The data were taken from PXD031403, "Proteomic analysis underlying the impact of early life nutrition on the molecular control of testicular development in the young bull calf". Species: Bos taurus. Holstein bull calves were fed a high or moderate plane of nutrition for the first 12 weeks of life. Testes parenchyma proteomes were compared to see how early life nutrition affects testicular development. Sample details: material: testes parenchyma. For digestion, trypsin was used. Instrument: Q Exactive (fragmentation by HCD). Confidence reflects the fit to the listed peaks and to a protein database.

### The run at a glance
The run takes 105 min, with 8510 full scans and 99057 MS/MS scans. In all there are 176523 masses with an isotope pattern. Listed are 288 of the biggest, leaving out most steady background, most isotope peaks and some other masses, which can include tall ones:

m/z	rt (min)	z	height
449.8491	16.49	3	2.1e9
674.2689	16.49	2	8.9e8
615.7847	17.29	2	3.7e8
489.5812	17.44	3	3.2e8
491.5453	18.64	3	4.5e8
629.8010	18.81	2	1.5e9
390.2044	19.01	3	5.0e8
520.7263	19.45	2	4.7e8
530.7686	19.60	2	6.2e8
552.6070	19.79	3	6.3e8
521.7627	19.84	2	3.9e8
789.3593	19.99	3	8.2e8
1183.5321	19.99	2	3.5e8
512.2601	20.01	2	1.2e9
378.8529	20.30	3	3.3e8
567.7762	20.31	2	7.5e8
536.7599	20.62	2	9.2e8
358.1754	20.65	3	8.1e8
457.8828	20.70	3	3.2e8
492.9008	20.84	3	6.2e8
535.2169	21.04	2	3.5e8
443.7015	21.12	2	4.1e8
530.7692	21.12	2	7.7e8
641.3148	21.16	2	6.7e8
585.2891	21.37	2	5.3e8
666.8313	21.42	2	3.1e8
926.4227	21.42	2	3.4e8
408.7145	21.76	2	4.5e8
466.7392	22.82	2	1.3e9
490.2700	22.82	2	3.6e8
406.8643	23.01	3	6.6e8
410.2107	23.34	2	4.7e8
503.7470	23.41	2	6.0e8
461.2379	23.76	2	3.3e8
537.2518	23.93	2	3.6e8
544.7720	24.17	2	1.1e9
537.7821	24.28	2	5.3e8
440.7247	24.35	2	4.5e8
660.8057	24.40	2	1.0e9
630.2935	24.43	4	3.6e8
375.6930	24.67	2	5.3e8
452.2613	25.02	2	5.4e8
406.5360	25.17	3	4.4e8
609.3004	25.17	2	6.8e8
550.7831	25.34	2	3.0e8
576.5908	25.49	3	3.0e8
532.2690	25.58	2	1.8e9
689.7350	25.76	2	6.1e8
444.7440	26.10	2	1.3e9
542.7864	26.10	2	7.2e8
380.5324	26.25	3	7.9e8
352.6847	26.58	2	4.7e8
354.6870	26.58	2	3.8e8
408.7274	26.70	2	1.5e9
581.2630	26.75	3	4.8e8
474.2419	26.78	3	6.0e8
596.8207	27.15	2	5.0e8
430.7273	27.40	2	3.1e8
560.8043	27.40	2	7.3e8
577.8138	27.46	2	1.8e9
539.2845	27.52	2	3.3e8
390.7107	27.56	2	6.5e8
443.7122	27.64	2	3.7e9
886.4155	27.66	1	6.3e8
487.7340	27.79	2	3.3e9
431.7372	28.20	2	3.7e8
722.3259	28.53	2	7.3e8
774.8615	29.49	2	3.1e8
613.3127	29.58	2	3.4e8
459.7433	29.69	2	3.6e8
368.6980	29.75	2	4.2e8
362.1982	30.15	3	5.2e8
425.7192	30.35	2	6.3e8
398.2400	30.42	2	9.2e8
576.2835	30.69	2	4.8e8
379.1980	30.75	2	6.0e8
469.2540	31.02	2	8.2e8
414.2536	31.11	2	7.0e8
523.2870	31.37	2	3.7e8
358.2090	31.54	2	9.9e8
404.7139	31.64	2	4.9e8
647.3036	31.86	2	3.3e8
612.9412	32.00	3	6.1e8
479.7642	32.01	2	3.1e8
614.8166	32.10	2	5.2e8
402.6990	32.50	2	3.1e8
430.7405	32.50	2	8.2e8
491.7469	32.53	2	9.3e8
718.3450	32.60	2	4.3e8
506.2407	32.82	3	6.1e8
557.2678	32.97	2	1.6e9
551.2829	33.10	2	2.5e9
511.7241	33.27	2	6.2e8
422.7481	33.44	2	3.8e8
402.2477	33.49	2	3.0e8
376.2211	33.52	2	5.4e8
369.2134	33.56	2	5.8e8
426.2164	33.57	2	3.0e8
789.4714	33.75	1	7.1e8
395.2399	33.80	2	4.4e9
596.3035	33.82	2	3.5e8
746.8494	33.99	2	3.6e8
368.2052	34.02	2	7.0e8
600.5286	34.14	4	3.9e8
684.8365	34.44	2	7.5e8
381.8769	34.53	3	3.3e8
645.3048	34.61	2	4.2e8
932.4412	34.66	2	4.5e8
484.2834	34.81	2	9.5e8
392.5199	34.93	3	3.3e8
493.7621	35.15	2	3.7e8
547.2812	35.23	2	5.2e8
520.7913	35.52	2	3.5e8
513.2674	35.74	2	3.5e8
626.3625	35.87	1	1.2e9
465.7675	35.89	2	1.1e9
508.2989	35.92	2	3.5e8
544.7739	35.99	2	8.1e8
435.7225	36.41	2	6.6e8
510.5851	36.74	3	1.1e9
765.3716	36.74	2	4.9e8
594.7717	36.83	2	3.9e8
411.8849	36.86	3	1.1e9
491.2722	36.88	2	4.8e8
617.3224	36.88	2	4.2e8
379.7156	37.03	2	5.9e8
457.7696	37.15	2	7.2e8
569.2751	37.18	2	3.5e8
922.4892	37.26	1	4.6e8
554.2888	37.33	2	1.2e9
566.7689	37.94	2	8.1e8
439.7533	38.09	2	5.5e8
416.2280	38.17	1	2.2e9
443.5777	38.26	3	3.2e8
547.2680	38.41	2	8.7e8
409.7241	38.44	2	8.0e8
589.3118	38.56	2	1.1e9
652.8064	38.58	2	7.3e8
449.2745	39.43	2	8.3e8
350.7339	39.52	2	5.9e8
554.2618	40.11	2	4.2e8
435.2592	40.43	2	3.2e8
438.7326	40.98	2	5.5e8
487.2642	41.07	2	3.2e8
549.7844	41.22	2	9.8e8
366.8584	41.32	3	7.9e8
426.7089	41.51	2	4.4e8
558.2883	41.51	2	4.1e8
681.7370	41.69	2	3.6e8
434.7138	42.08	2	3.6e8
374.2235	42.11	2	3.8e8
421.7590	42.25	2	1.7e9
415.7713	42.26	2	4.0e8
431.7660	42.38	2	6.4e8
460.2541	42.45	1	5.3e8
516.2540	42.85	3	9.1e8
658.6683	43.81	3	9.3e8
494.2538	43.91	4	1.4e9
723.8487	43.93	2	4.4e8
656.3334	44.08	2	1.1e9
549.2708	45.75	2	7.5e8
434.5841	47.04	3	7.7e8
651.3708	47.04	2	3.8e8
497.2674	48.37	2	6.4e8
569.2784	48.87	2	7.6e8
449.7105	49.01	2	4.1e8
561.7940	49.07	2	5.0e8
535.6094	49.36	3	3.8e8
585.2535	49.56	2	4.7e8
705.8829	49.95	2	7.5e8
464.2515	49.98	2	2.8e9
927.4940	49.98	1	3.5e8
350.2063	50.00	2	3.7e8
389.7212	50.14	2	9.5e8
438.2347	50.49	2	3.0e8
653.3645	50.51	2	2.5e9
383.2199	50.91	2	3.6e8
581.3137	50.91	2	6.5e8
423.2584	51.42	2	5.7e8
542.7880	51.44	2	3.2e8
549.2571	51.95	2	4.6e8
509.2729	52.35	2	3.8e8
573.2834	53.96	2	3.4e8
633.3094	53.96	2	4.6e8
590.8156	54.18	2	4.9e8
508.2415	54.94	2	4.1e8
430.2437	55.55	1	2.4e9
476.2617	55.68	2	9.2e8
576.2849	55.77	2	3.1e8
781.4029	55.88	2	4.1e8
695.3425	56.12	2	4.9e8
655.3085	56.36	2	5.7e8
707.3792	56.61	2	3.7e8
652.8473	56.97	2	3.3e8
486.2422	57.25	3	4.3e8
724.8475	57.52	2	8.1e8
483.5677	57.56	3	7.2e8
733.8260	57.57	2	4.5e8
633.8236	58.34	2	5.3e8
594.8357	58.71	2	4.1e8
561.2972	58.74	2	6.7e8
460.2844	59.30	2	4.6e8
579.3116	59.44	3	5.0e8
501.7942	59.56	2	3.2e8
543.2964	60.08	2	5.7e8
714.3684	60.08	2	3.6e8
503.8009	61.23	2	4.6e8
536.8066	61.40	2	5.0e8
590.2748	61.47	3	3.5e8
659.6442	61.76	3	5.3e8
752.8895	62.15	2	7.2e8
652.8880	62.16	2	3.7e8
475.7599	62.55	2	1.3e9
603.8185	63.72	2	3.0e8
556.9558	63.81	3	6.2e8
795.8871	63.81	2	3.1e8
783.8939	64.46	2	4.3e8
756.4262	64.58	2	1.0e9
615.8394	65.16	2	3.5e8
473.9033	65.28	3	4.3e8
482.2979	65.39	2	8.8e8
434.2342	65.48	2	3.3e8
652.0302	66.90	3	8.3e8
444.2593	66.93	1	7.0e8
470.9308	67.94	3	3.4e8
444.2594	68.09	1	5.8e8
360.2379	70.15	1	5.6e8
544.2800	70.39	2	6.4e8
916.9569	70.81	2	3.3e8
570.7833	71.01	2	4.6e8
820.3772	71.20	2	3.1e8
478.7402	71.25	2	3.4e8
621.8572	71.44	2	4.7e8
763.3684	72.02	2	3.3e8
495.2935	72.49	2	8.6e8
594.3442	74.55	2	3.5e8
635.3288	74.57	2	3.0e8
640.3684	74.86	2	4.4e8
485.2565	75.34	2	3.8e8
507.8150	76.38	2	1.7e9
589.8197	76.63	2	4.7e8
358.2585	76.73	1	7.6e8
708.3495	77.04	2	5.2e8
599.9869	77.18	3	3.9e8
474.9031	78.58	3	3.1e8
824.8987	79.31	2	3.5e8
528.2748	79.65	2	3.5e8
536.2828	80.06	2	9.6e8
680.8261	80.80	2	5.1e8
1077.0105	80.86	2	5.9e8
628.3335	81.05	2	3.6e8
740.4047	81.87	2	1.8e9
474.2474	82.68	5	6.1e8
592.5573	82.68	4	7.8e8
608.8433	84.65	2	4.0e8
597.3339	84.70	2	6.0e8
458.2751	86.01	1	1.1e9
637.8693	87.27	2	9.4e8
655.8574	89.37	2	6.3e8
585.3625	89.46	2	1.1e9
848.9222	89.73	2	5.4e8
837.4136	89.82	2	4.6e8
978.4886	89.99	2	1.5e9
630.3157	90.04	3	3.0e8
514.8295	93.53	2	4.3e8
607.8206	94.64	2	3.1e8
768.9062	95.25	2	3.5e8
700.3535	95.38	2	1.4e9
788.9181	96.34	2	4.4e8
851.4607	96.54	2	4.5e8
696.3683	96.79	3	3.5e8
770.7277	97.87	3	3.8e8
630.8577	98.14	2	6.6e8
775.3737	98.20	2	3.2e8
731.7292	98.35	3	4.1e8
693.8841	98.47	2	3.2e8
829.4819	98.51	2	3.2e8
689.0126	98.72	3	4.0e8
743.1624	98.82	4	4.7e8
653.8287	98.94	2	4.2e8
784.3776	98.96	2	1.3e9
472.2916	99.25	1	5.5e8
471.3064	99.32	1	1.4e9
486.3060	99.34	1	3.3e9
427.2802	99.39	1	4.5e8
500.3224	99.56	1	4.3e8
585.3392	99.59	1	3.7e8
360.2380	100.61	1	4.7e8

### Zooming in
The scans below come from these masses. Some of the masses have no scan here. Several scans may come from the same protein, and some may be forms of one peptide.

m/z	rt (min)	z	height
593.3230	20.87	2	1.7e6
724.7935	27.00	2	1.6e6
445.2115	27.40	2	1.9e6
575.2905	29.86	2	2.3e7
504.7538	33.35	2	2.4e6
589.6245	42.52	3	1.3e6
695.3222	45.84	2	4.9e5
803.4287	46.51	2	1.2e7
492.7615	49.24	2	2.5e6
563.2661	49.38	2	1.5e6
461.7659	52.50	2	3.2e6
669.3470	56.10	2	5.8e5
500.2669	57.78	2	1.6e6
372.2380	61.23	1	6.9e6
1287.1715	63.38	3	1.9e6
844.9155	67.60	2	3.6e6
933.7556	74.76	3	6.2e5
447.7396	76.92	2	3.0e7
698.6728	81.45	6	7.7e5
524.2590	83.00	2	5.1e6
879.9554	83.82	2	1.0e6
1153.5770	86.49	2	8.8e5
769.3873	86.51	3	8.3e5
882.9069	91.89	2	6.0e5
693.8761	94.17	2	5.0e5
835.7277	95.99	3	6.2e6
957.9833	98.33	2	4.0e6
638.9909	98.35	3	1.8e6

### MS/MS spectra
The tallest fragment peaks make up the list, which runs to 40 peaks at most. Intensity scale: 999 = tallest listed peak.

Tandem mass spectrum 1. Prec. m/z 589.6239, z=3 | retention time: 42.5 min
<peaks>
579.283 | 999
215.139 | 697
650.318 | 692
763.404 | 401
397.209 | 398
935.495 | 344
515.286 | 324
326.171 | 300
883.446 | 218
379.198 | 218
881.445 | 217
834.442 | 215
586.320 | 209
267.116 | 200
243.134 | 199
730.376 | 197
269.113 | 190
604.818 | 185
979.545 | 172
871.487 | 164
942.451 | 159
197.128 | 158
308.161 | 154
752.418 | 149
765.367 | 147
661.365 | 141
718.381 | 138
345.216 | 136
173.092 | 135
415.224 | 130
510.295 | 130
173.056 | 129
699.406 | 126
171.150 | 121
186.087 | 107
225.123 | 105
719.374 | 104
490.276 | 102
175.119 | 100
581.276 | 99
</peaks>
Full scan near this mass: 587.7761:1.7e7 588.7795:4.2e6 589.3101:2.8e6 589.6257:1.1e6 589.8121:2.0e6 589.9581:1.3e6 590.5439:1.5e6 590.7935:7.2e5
Matched peaks:
b2+ 173.056
y1+ 175.119
y10++ 604.818
y11++ 661.365
Likeliest peptide: DGDGTITTK[Carbamidomethyl]ELGTVM[Oxidation]R
ID confidence: less likely, 35%
From: Calmodulin (CALM, P62157), if the peptide is right

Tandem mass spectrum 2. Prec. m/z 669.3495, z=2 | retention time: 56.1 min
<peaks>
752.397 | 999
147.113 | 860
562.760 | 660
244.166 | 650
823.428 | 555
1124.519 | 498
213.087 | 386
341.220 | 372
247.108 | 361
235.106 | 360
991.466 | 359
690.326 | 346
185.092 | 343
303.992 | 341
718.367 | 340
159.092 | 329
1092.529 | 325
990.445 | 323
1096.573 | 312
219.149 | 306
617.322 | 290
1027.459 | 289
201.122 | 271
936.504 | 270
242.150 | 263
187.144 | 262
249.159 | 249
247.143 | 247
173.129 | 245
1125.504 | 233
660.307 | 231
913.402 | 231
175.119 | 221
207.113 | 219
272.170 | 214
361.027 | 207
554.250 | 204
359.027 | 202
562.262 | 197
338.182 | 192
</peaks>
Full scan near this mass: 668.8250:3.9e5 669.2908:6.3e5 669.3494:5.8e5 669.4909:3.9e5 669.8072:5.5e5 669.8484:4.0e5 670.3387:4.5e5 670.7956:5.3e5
Matched peaks:
y1+ 147.113
immonium W 159.092
y2+ 244.166
y3+ 341.220
y7+ 752.397
y8+ 823.428
y9+ 936.504
Likeliest peptide: GSWALAPAENPPK
ID confidence: almost certain, 99%
From: Docking protein 1 (DOK1, Q5EA84)

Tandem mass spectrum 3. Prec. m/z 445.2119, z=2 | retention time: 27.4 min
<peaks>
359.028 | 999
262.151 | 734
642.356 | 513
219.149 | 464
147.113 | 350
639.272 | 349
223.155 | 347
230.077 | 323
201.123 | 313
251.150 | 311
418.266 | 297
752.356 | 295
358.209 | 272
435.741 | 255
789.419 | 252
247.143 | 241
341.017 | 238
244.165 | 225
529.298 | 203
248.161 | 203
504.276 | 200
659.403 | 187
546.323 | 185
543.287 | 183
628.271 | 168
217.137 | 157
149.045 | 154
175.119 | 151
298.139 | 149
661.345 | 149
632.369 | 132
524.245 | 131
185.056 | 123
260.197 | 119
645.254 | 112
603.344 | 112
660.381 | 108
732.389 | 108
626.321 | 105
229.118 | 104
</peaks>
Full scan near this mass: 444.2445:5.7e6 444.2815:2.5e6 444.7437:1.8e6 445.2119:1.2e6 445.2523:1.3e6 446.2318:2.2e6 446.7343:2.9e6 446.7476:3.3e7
Matched peaks:
y1+ 175.119
a2+ 223.155
b2+ 251.150
y2+ 262.151
y4+ 524.245
b5+ 628.271
y5+ 639.272
y6+ 752.356
Likeliest peptide: HLDFDSR
ID confidence: almost certain, 99%
From: Cullin 7 (CUL7, E1BK00)

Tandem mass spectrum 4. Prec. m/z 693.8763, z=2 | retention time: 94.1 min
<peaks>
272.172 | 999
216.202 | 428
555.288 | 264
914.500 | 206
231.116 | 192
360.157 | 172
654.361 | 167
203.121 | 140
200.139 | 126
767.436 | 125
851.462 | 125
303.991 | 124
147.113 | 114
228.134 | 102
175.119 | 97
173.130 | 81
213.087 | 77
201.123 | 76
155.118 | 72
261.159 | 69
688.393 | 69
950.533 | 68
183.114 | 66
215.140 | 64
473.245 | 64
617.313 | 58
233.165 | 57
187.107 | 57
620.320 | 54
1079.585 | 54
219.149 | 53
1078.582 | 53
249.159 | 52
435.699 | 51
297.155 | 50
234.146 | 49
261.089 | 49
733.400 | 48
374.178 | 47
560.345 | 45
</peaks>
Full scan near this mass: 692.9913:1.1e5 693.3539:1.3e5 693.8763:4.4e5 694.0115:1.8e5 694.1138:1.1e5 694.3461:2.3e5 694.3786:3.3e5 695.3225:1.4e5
Matched peaks:
y1+ 175.119
a2+ 203.121
int DP 213.087
b2+ 231.116
int IF-CO 233.165
int ME 261.089
int IF 261.159
y2+ 272.172
b3+ 360.157
int MEI 374.178
b4+ 473.245
y5+ 555.288
b5+ 620.320
y6+ 654.361
b6+ 733.400
y7+ 767.436
y8+ 914.500
Likeliest peptide: VMEIFLVPADPR
ID confidence: almost certain, 99%
From: Ubiquitin carboxyl-terminal hydrolase 4 (USP4, A6QR55)

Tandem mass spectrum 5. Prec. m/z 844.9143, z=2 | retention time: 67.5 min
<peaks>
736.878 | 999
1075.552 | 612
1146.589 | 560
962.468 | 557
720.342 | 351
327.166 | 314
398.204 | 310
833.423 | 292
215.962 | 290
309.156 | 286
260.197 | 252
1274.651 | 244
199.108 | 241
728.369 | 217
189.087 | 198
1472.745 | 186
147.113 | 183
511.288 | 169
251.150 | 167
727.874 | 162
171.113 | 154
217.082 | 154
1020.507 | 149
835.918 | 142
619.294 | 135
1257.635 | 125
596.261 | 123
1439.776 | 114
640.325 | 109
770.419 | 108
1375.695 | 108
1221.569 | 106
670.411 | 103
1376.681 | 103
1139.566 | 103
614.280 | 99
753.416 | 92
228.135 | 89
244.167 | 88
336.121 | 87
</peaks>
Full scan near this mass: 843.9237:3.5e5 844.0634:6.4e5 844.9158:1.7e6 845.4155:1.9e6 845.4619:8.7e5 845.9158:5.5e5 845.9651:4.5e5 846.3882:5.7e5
Matched peaks:
y1+ 147.113
int PT-CO 171.113
a2+ 189.087
int PT 199.108
b2+ 217.082
y2+ 260.197
int PTQ-H2O 309.156
int PTQ 327.166
int PTQA 398.204
int PTQAL 511.288
b6-H2O+ 596.261
b6+ 614.280
y5+ 619.294
y6+ 720.342
y13-H2O++ 727.874
y13-NH3++ 728.369
y13++ 736.878
y7+ 833.423
precursor-H2O++ 835.918
y8+ 962.468
y9+ 1075.552
y10+ 1146.589
y11+ 1274.651
y12+ 1375.695
y13+ 1472.745
Likeliest peptide: SEPTQALELTEDDIK
ID confidence: almost certain, 99%
From: Thioredoxin-like protein 1 (TXNL1, A0AAA9SQ31)

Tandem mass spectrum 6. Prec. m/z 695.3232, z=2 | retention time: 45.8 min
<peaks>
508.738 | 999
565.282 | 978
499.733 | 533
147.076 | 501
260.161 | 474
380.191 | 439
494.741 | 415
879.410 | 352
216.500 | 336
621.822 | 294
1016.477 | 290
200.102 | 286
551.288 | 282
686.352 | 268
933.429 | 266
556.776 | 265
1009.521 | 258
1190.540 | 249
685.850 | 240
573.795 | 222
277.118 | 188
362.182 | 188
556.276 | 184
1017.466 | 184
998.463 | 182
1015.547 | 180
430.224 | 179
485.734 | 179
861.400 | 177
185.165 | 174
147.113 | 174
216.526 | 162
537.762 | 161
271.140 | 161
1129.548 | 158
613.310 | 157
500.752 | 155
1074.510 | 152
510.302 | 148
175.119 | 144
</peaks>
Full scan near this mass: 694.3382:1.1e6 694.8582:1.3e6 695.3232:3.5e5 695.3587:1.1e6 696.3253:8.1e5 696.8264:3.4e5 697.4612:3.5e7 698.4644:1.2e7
Matched peaks:
y1+ 175.119
b2+ 200.102
b3+ 271.140
y8+ 933.429
y10+ 1190.540
Likeliest peptide: AQAWSQDIAEDR
ID confidence: highly likely, 90%
From: Cullin 7 (CUL7, E1BK00)

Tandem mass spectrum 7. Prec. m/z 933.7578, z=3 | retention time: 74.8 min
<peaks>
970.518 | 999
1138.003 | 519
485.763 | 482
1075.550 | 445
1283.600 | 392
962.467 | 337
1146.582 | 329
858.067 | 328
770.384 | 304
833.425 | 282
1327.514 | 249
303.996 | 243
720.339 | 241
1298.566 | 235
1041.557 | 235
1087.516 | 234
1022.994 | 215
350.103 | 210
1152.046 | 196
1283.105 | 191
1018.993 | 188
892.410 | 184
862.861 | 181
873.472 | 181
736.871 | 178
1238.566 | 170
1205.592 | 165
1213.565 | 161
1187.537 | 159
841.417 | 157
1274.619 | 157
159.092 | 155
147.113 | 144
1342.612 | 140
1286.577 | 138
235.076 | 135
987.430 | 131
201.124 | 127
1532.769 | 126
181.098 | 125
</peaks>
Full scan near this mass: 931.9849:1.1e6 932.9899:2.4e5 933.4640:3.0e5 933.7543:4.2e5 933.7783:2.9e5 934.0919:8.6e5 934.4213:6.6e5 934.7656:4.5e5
Compared with scan 5, this peptide measures about 1110.44 Da heavier. Recurring here: scan 5's y1+, y6+, y7+, y8+, y9+, y10+ and y13++. Moved by the same mass: that scan's b2+ to 1327.514 (b11+ here).
Matched peaks:
y1+ 147.113
b2+ 235.076
b3+ 350.103
y6+ 720.339
y13++ 736.871
y7+ 833.425
b15++ 862.861
y8+ 962.467
y18++ 1022.994
y9+ 1075.550
y19++ 1087.516
y10+ 1146.582
y20++ 1152.046
y22++ 1283.105
y22++ iso1 1283.600
b11+ 1327.514
Likeliest peptide: SM[Oxidation]DFEEAERSEPTQALELTEDDIK
ID confidence: almost certain, 99%
From: Thioredoxin-like protein 1 (TXNL1, A0AAA9SQ31)

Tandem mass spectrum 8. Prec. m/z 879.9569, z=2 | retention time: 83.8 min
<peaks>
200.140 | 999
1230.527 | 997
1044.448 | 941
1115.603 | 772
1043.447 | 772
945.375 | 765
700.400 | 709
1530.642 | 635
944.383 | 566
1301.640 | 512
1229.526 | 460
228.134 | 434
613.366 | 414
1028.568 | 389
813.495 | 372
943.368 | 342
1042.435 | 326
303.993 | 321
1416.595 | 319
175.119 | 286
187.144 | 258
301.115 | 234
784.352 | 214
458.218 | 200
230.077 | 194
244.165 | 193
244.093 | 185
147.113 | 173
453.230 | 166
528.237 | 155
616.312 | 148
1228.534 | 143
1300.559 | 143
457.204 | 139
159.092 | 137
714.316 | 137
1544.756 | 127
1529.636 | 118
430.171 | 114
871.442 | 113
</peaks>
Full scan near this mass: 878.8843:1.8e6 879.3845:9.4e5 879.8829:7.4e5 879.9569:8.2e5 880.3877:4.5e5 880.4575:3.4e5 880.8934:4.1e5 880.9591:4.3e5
Matched peaks:
immonium W 159.092
y1+ 175.119
a2+ 187.144
int NEW 430.171
b4+ 458.218
y5+ 613.366
y6+ 700.400
b6-NH3+ 714.316
y7+ 813.495
precursor-NH3++ 871.442
y9+ 1028.568
y10+ 1115.603
y13+ 1544.756
Likeliest peptide: TLNEWSSQISPDLIR
ID confidence: almost certain, 99%
From: Glutamate--cysteine ligase regulatory subunit (GCLM, Q2T9Y6)
Looks chimeric with: NINDAWVC[Carbamidomethyl]TNDMFR, charge 2, m/z 878.38; its peaks: b2+ 228.134, y3+ 453.230, b4+ 457.204, b5+ 528.237, y7+ 943.368

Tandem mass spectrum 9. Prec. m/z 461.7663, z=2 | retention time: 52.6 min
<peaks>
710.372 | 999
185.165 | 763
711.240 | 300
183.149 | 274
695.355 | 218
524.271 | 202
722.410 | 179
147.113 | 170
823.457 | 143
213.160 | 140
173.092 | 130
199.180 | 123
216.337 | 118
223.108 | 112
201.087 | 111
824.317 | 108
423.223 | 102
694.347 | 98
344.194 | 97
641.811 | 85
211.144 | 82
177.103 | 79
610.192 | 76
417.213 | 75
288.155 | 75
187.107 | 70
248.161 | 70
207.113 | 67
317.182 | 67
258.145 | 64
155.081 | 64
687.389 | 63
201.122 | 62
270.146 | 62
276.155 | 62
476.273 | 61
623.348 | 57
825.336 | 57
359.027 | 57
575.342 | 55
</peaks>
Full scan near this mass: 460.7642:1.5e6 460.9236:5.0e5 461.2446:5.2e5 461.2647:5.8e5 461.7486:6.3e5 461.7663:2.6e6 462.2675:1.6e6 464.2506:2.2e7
Matched peaks:
y1+ 147.113
a2+ 185.165
int SV 187.107
int IS 201.122
b2+ 213.160
y2-H2O+ 258.145
int SVT-H2O 270.146
y2+ 276.155
int SVT 288.155
y3+ 423.223
y4+ 524.271
y6+ 710.372
y7+ 823.457
Likeliest peptide: VISVTFEK
ID confidence: almost certain, 99%
From: Spliceosome associated factor 3, U4/U6 recycling protein (SART3, A0ABI0NTJ2)

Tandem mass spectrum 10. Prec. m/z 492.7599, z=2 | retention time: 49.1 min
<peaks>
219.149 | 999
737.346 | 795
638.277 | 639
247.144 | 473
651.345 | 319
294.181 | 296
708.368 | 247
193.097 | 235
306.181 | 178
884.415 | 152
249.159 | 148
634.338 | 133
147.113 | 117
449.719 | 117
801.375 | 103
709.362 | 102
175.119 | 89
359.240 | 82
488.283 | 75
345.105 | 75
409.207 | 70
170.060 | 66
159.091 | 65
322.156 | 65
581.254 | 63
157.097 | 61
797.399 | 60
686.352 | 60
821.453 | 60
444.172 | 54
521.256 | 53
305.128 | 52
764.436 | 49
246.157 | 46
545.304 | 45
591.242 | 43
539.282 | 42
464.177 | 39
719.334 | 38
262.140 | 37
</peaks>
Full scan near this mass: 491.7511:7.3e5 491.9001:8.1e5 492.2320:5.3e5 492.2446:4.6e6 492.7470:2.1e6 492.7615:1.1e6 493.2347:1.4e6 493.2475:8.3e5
Matched peaks:
y1+ 175.119
a2+ 249.159
a3+ 306.181
y5+ 651.345
y6+ 708.368
y7+ 821.453
Likeliest peptide: YLGEFSLR
ID confidence: highly likely, 85%
From: Deoxyhypusine synthase (DHPS, Q6EWQ6)

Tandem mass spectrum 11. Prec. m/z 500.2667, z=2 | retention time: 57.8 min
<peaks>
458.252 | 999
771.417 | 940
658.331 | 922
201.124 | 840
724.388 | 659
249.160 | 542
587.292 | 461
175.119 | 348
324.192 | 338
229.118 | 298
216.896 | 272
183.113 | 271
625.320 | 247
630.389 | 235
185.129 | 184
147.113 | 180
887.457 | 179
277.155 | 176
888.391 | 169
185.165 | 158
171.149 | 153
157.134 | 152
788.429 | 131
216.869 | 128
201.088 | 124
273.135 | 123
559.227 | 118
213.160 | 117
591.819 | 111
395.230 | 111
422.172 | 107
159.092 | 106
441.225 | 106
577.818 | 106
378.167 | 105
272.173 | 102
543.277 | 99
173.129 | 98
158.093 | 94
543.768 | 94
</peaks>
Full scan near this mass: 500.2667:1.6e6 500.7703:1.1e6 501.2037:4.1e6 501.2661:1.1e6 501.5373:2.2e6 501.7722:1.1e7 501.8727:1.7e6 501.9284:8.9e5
Matched peaks:
int LA-CO 157.134
y1-NH3+ 158.093
immonium W 159.092
y1+ 175.119
int LA 185.129
int VL-CO 185.165
int AE 201.088
a2+ 201.124
int VL 213.160
b2+ 229.118
b3-H2O+ 324.192
b4-H2O+ 395.230
y3-NH3+ 441.225
y3+ 458.252
y4+ 587.292
y5+ 658.331
y6+ 771.417
Likeliest peptide: EVLAEPWR
ID confidence: almost certain, 99%
From: Carnitine O-palmitoyltransferase 1, muscle isoform (CPT1A, A0A3Q1M507)

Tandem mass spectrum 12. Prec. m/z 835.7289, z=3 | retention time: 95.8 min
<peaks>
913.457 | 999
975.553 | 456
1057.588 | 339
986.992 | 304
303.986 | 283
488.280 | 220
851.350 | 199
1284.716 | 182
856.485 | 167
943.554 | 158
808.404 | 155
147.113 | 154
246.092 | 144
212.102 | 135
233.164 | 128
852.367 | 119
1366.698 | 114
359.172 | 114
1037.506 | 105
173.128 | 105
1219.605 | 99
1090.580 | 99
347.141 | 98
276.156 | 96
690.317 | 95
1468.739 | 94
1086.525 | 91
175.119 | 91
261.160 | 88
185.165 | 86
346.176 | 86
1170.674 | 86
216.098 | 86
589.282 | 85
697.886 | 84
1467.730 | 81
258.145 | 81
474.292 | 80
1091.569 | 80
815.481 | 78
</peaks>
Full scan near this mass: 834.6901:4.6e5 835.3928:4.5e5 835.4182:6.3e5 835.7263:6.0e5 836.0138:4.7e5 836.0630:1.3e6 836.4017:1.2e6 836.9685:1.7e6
Matched peaks:
y1+ 147.113
int PN 212.102
int NT 216.098
int MN 246.092
y2-H2O+ 258.145
y2+ 276.156
int TFP 346.176
int MNT 347.141
int FPN 359.172
y4+ 474.292
y8++ 488.280
y15++ 913.457
y8+ 975.553
y16++ 986.992
y17++ 1037.506
y9+ 1090.580
y11+ 1366.698
y12+ 1467.730
y12+ iso1 1468.739
Likeliest peptide: ADMNTFPNFTFEDPKFEVVEK
ID confidence: almost certain, 99%
From: ATP synthase peripheral stalk subunit F6, mitochondrial (ATP5PF, P02721)

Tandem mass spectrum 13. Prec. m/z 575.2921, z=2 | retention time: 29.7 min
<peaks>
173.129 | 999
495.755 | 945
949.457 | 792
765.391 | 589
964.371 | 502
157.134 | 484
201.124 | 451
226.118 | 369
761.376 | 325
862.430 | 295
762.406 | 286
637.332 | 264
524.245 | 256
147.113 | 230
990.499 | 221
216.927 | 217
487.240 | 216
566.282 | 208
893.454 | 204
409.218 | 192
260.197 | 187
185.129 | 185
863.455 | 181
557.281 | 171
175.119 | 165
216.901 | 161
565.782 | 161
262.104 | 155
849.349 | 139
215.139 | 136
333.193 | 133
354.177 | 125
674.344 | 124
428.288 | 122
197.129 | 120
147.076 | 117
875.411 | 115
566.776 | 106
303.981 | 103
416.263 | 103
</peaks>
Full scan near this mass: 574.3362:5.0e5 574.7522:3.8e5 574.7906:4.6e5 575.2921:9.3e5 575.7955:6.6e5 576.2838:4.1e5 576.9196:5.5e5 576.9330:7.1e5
Matched peaks:
a2+ 173.129
y1+ 175.119
b2+ 201.124
y3+ 416.263
precursor-H2O++ 566.282
precursor-NH3++ 566.776
y5+ 674.344
y6+ 761.376
y7+ 862.430
y8+ 949.457
Likeliest peptide: SLSTSEELQR
ID confidence: almost certain, 99%
From: Cullin 7 (CUL7, E1BK00)

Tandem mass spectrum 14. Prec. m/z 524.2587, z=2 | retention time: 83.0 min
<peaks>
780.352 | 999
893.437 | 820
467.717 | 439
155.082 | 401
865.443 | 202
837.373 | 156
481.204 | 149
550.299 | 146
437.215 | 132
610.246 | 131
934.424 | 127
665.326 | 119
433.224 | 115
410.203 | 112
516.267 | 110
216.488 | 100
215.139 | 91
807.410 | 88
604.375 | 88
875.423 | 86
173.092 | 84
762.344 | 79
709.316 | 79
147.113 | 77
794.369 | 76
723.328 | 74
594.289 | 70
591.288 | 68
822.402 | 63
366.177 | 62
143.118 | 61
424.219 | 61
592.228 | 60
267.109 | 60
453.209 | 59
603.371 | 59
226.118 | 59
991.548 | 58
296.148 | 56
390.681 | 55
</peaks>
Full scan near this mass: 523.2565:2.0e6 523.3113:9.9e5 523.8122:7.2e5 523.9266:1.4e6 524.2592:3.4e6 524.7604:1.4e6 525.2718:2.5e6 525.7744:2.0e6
Matched peaks: -
Likeliest peptide: unassigned

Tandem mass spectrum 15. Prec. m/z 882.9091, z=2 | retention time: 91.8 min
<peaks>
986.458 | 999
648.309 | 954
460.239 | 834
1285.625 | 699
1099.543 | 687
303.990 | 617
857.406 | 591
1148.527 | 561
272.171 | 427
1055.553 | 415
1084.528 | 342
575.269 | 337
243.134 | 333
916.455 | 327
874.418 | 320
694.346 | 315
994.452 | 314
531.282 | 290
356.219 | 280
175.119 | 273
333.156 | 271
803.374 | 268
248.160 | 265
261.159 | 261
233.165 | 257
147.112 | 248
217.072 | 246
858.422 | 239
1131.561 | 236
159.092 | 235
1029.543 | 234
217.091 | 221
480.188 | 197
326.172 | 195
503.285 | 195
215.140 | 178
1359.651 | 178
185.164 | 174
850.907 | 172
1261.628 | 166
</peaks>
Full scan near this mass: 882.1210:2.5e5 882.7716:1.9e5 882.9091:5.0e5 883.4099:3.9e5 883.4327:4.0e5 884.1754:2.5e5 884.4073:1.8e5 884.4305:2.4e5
Matched peaks:
immonium W 159.092
y1+ 175.119
b3+ 333.156
b4+ 480.188
y4+ 531.282
y5+ 694.346
precursor-CH4SO++ 850.907
y6+ 857.406
y7+ 986.458
y8+ 1099.543
y9+ 1285.625
Likeliest peptide: FANM[Oxidation]WLEYYNLER
ID confidence: almost certain, 99%
From: Spliceosome associated factor 3, U4/U6 recycling protein (SART3, A0ABI0NTJ2)

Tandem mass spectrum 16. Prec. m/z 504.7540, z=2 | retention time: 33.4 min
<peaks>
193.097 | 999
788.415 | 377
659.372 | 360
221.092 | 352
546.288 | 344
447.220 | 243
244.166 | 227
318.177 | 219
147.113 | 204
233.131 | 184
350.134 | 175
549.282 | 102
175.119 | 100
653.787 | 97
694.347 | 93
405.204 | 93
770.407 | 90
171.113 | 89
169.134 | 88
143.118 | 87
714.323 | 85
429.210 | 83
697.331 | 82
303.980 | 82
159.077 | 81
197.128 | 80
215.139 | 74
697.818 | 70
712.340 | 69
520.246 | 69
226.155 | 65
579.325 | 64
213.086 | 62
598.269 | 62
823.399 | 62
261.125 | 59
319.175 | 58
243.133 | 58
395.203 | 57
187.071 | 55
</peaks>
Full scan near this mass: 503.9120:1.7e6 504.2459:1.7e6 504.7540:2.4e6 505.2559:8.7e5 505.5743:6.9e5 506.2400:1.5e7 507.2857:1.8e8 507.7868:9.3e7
Matched peaks:
y1+ 147.113
int EG-CO 159.077
int EG 187.071
a2+ 193.097
int EL-CO 215.139
b2+ 221.092
int EL 243.133
y3+ 318.177
b3+ 350.134
y4-H2O+ 429.210
y4+ 447.220
y5+ 546.288
y6+ 659.372
y7-H2O+ 770.407
y7+ 788.415
Likeliest peptide: GYELVEGNK
ID confidence: almost certain, 99%
From: Complement C1r subcomponent (C1R, A0A3Q1MGP1)

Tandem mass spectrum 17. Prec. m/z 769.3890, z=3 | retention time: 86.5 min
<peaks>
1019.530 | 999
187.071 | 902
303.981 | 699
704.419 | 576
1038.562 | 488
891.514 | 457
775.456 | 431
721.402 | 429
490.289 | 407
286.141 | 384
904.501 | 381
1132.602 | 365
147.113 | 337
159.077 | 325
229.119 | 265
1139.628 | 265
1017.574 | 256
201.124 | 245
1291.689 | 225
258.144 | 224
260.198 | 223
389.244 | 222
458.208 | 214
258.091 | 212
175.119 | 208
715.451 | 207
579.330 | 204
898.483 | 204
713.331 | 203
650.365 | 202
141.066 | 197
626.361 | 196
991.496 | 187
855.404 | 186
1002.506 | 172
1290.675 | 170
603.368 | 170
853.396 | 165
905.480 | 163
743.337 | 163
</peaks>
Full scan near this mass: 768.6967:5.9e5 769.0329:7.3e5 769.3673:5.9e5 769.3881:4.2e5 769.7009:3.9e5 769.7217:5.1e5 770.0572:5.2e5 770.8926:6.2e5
Matched peaks:
y1+ 147.113
a2+ 159.077
b2+ 187.071
int TV 201.124
int EV 229.119
int PC[Carbamidomethyl] 258.091
a3+ 258.144
y2+ 260.198
b3+ 286.141
y3+ 389.244
int VPC[Carbamidomethyl]T 458.208
y4+ 490.289
y5+ 603.368
y6+ 704.419
b7+ 743.337
y7+ 775.456
y8+ 904.501
y9-NH3+ 1002.506
y9+ 1019.530
y10+ 1132.602
y12+ 1290.675
y12+ iso1 1291.689
Likeliest peptide: GEVPC[Carbamidomethyl]TVTTASALDEATLTELK
ID confidence: almost certain, 99%
From: ATP synthase peripheral stalk subunit OSCP, mitochondrial (ATP5PO, P13621)

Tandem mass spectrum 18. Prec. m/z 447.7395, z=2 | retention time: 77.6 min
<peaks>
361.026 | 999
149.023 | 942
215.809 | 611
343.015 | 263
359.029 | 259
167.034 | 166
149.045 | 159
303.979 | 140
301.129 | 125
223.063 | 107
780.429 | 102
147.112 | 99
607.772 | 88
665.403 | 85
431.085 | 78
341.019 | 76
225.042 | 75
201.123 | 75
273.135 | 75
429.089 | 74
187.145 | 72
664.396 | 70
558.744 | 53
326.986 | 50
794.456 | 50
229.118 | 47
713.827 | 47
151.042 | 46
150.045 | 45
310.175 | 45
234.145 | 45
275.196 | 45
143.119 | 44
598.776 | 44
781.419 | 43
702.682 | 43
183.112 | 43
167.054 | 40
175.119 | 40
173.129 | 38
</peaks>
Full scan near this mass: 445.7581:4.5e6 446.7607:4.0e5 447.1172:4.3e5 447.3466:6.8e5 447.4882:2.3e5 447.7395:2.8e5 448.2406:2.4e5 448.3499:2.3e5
Matched peaks: -
Likeliest peptide: none found

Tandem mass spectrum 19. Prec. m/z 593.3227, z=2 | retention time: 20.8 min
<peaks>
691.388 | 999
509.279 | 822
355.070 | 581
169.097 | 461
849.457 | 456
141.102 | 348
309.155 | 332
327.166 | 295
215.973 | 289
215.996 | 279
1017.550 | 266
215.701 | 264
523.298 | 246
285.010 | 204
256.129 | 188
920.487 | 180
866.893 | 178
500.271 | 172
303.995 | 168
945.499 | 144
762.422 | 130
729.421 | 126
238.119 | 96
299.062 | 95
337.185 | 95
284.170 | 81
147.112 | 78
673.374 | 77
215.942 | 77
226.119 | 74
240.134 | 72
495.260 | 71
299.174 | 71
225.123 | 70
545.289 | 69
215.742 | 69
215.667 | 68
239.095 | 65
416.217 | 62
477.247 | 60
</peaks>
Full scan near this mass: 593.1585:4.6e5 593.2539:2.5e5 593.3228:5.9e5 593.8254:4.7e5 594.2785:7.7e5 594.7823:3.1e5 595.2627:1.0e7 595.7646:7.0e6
Matched peaks:
a2+ 141.102
y1+ 147.112
b2+ 169.097
int PAS-H2O 238.119
int APA 240.134
int PAS 256.129
y2+ 284.170
int APAS 327.166
b4+ 337.185
b6-H2O+ 477.247
b6+ 495.260
y11-H2O++ 500.271
y11++ 509.279
y5+ 523.298
y7+ 691.388
y8+ 762.422
y9+ 849.457
y10+ 920.487
y11+ 1017.550
Likeliest peptide: PAPASAPAPAAHK
ID confidence: almost certain, 99%
From: H1.10 linker histone (H1-10, F1MMU4)

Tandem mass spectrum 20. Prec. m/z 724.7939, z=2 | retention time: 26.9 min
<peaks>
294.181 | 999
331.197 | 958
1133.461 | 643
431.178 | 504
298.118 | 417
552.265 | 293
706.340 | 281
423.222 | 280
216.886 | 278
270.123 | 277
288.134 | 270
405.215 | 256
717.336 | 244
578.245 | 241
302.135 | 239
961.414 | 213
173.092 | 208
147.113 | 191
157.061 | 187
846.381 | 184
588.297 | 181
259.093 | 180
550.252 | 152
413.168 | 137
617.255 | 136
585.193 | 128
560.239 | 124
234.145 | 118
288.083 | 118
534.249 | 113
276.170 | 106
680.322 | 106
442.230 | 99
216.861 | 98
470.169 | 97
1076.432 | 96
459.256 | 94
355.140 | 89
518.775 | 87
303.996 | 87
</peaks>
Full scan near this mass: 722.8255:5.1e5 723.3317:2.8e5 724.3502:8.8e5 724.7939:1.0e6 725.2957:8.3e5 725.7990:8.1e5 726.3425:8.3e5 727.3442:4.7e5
Matched peaks:
y1+ 147.113
y2+ 234.145
int EE 259.093
int GDD 288.083
a2+ 288.134
b2-H2O+ 298.118
y3+ 331.197
b3-H2O+ 355.140
y4-NH3+ 442.230
y4+ 459.256
b4-H2O+ 470.169
b5-H2O+ 585.193
y5+ 588.297
y6+ 717.336
y7+ 846.381
y8+ 961.414
y9+ 1076.432
y10+ 1133.461
Likeliest peptide: EWGDDEEEQPSK
ID confidence: almost certain, 99%
From: Spliceosome associated factor 3, U4/U6 recycling protein (SART3, A0ABI0NTJ2)

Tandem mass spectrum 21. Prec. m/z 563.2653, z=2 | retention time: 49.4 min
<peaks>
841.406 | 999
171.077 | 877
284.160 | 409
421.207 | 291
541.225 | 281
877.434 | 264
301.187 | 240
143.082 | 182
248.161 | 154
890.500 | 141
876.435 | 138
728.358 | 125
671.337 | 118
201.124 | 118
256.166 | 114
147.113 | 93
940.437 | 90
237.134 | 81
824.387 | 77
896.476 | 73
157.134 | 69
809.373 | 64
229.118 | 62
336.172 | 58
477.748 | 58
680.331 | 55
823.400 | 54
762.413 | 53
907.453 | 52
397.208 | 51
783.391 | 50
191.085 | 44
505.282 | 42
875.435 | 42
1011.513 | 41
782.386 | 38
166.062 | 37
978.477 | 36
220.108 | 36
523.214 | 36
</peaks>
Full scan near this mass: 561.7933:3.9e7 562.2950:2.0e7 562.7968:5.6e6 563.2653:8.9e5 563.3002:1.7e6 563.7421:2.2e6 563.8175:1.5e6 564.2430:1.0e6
Matched peaks:
y1+ 147.113
a2+ 191.085
y8+ 907.453
Likeliest peptide: SMDQDFGVVK
ID confidence: about even, 60%
From: Dishevelled segment polarity protein 2 (DVL2, E1BK34), if the peptide is right

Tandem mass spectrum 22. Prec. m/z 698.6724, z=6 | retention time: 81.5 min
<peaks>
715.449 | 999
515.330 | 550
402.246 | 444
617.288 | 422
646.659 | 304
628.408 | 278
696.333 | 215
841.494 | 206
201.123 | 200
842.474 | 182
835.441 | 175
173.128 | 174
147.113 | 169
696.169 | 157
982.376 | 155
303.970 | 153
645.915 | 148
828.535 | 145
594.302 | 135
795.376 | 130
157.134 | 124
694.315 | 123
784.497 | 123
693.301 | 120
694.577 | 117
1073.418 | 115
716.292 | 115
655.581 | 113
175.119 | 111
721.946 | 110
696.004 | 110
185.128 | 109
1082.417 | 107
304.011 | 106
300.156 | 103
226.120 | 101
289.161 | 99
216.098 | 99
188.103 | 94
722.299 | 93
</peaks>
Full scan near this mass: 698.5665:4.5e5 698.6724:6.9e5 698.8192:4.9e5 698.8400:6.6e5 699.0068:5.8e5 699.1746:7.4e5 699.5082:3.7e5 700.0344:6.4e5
Matched peaks:
y1+ 147.113
a2+ 188.103
b2+ 216.098
y4+ 594.302
y6+ 835.441
Likeliest peptide: NTVHDQEHIMEHLEGVINKPEAEM[Oxidation]SPQELQLHYFK
ID confidence: less likely, 35%
Not ruled out: NTVHDQEHIM[Oxidation]EHLEGVINKPEAEMSPQELQLHYFK (less likely, 25%)
Same sequence; the site is what is uncertain.
From: Multiple coagulation factor deficiency 2, ER cargo receptor complex subunit (MCFD2, A0A3Q1MFL2), if the peptide is right

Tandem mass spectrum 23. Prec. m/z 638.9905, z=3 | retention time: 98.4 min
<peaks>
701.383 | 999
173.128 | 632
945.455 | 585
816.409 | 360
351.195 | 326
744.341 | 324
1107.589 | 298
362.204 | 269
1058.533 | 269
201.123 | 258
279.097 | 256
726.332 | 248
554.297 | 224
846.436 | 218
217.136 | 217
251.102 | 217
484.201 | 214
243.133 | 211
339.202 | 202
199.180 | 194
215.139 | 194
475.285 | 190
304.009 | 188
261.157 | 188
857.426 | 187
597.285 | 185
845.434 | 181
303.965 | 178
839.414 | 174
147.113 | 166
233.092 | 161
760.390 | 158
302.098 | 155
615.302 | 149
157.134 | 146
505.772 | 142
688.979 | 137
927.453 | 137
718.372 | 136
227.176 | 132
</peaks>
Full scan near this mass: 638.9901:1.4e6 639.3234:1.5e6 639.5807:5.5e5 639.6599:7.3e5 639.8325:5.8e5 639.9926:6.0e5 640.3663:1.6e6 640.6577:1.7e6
Matched peaks:
y1+ 147.113
a2+ 173.128
int LI-CO 199.180
b2+ 201.123
int LT 215.139
int LI 227.176
int LE 243.133
y2+ 261.157
int DDA 302.098
y6++ 351.195
y3+ 362.204
y4+ 475.285
b5-H2O+ 484.201
b6-H2O+ 597.285
b6+ 615.302
y6+ 701.383
b7-H2O+ 726.332
b7+ 744.341
y7+ 816.409
b8-H2O+ 839.414
b8+ 857.426
y8+ 945.455
y9+ 1058.533
Likeliest peptide: SLDDALELIEDPELTNK
ID confidence: almost certain, 99%
From: Dihydrofolate reductase (DHFR, P00376)

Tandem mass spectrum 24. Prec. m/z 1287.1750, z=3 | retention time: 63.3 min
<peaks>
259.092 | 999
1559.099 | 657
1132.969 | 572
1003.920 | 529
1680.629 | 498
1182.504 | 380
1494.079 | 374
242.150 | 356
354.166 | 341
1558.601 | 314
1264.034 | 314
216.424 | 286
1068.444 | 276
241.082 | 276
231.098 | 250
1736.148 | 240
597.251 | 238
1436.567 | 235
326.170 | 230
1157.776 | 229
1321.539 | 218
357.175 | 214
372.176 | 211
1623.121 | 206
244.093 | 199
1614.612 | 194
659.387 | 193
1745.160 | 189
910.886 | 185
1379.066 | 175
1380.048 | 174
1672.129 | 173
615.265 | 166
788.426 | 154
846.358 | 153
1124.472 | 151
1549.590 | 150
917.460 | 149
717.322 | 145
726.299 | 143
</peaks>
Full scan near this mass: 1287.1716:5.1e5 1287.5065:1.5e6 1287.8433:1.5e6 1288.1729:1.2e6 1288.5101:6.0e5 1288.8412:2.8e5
Matched peaks:
a2+ 231.098
b2-H2O+ 241.082
int IQ 242.150
int QD 244.093
b2+ 259.092
b3-H2O+ 354.166
int IQD 357.175
b3+ 372.176
b5-H2O+ 597.251
b5+ 615.265
y6+ 659.387
y12++ 717.322
b6-H2O+ 726.299
y7+ 788.426
y14++ 846.358
y15++ 910.886
y8+ 917.460
y17++ 1003.920
y18++ 1068.444
y19++ 1132.969
y20++ 1182.504
y21++ 1264.034
y22++ 1321.539
y23++ 1379.066
y24++ 1436.567
y25++ 1494.079
y26-H2O++ 1549.590
y26++ 1558.601
y26++ iso1 1559.099
y27-NH3++ 1614.612
y27++ 1623.121
y28-NH3++ 1672.129
y28++ 1680.629
y29-NH3++ 1736.148
Likeliest peptide: EEIQDEEDDDDYVEEGEEEEEEEEEEGLRGEK
ID confidence: almost certain, 99%
From: Acidic leucine-rich nuclear phosphoprotein 32 family member (ANP32E, Q0VCH0)

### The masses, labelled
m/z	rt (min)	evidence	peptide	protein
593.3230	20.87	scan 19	PAPASAPAPAAHK	H1-10
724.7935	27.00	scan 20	EWGDDEEEQPSK	SART3
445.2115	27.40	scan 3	HLDFDSR	CUL7
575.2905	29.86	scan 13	SLSTSEELQR	CUL7
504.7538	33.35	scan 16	GYELVEGNK	C1R
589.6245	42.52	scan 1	DGDGTITTK[Carbamidomethyl]ELGTVM[Oxidation]R (only a guess)	CALM, if the peptide is right
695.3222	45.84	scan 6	AQAWSQDIAEDR	CUL7
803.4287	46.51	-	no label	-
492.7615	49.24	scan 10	YLGEFSLR	DHPS
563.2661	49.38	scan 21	SMDQDFGVVK (uncertain)	DVL2, if the peptide is right
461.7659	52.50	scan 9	VISVTFEK	SART3
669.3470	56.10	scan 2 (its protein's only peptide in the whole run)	GSWALAPAENPPK	DOK1 (rests on one peptide)
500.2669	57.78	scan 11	EVLAEPWR	CPT1A
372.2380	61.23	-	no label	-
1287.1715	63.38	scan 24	EEIQDEEDDDDYVEEGEEEEEEEEEEGLRGEK	ANP32E
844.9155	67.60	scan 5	SEPTQALELTEDDIK	TXNL1
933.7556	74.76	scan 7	SM[Oxidation]DFEEAERSEPTQALELTEDDIK	TXNL1
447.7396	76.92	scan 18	no label	-
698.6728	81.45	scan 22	NTVHDQEHIMEHLEGVINKPEAEM[Oxidation]SPQELQLHYFK (only a guess)	MCFD2, if the peptide is right
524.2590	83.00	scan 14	no label	-
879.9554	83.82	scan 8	TLNEWSSQISPDLIR	GCLM
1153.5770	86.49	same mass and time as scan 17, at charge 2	GEVPC[Carbamidomethyl]TVTTASALDEATLTELK	ATP5PO
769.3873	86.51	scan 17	GEVPC[Carbamidomethyl]TVTTASALDEATLTELK	ATP5PO
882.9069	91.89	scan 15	FANM[Oxidation]WLEYYNLER	SART3
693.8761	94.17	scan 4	VMEIFLVPADPR	USP4
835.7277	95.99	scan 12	ADMNTFPNFTFEDPKFEVVEK	ATP5PF
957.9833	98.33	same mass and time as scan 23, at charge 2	SLDDALELIEDPELTNK	DHFR
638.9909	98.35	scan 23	SLDDALELIEDPELTNK	DHFR

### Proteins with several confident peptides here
- Scans 3, 6 and 13: 3 peptides of Cullin 7 (CUL7, E1BK00). These scans cover residues 212-218, 984-995 and 1298-1307 of its 1701 residues.
- Scans 5 and 7: 2 peptides of Thioredoxin-like protein 1 (TXNL1, A0AAA9SQ31). These scans cover residues 203-226 of its 309 residues.
- Scans 9, 15 and 20: 3 peptides of Spliceosome associated factor 3, U4/U6 recycling protein (SART3, A0ABI0NTJ2). These scans cover residues 398-405, 507-519 and 632-643 of its 965 residues.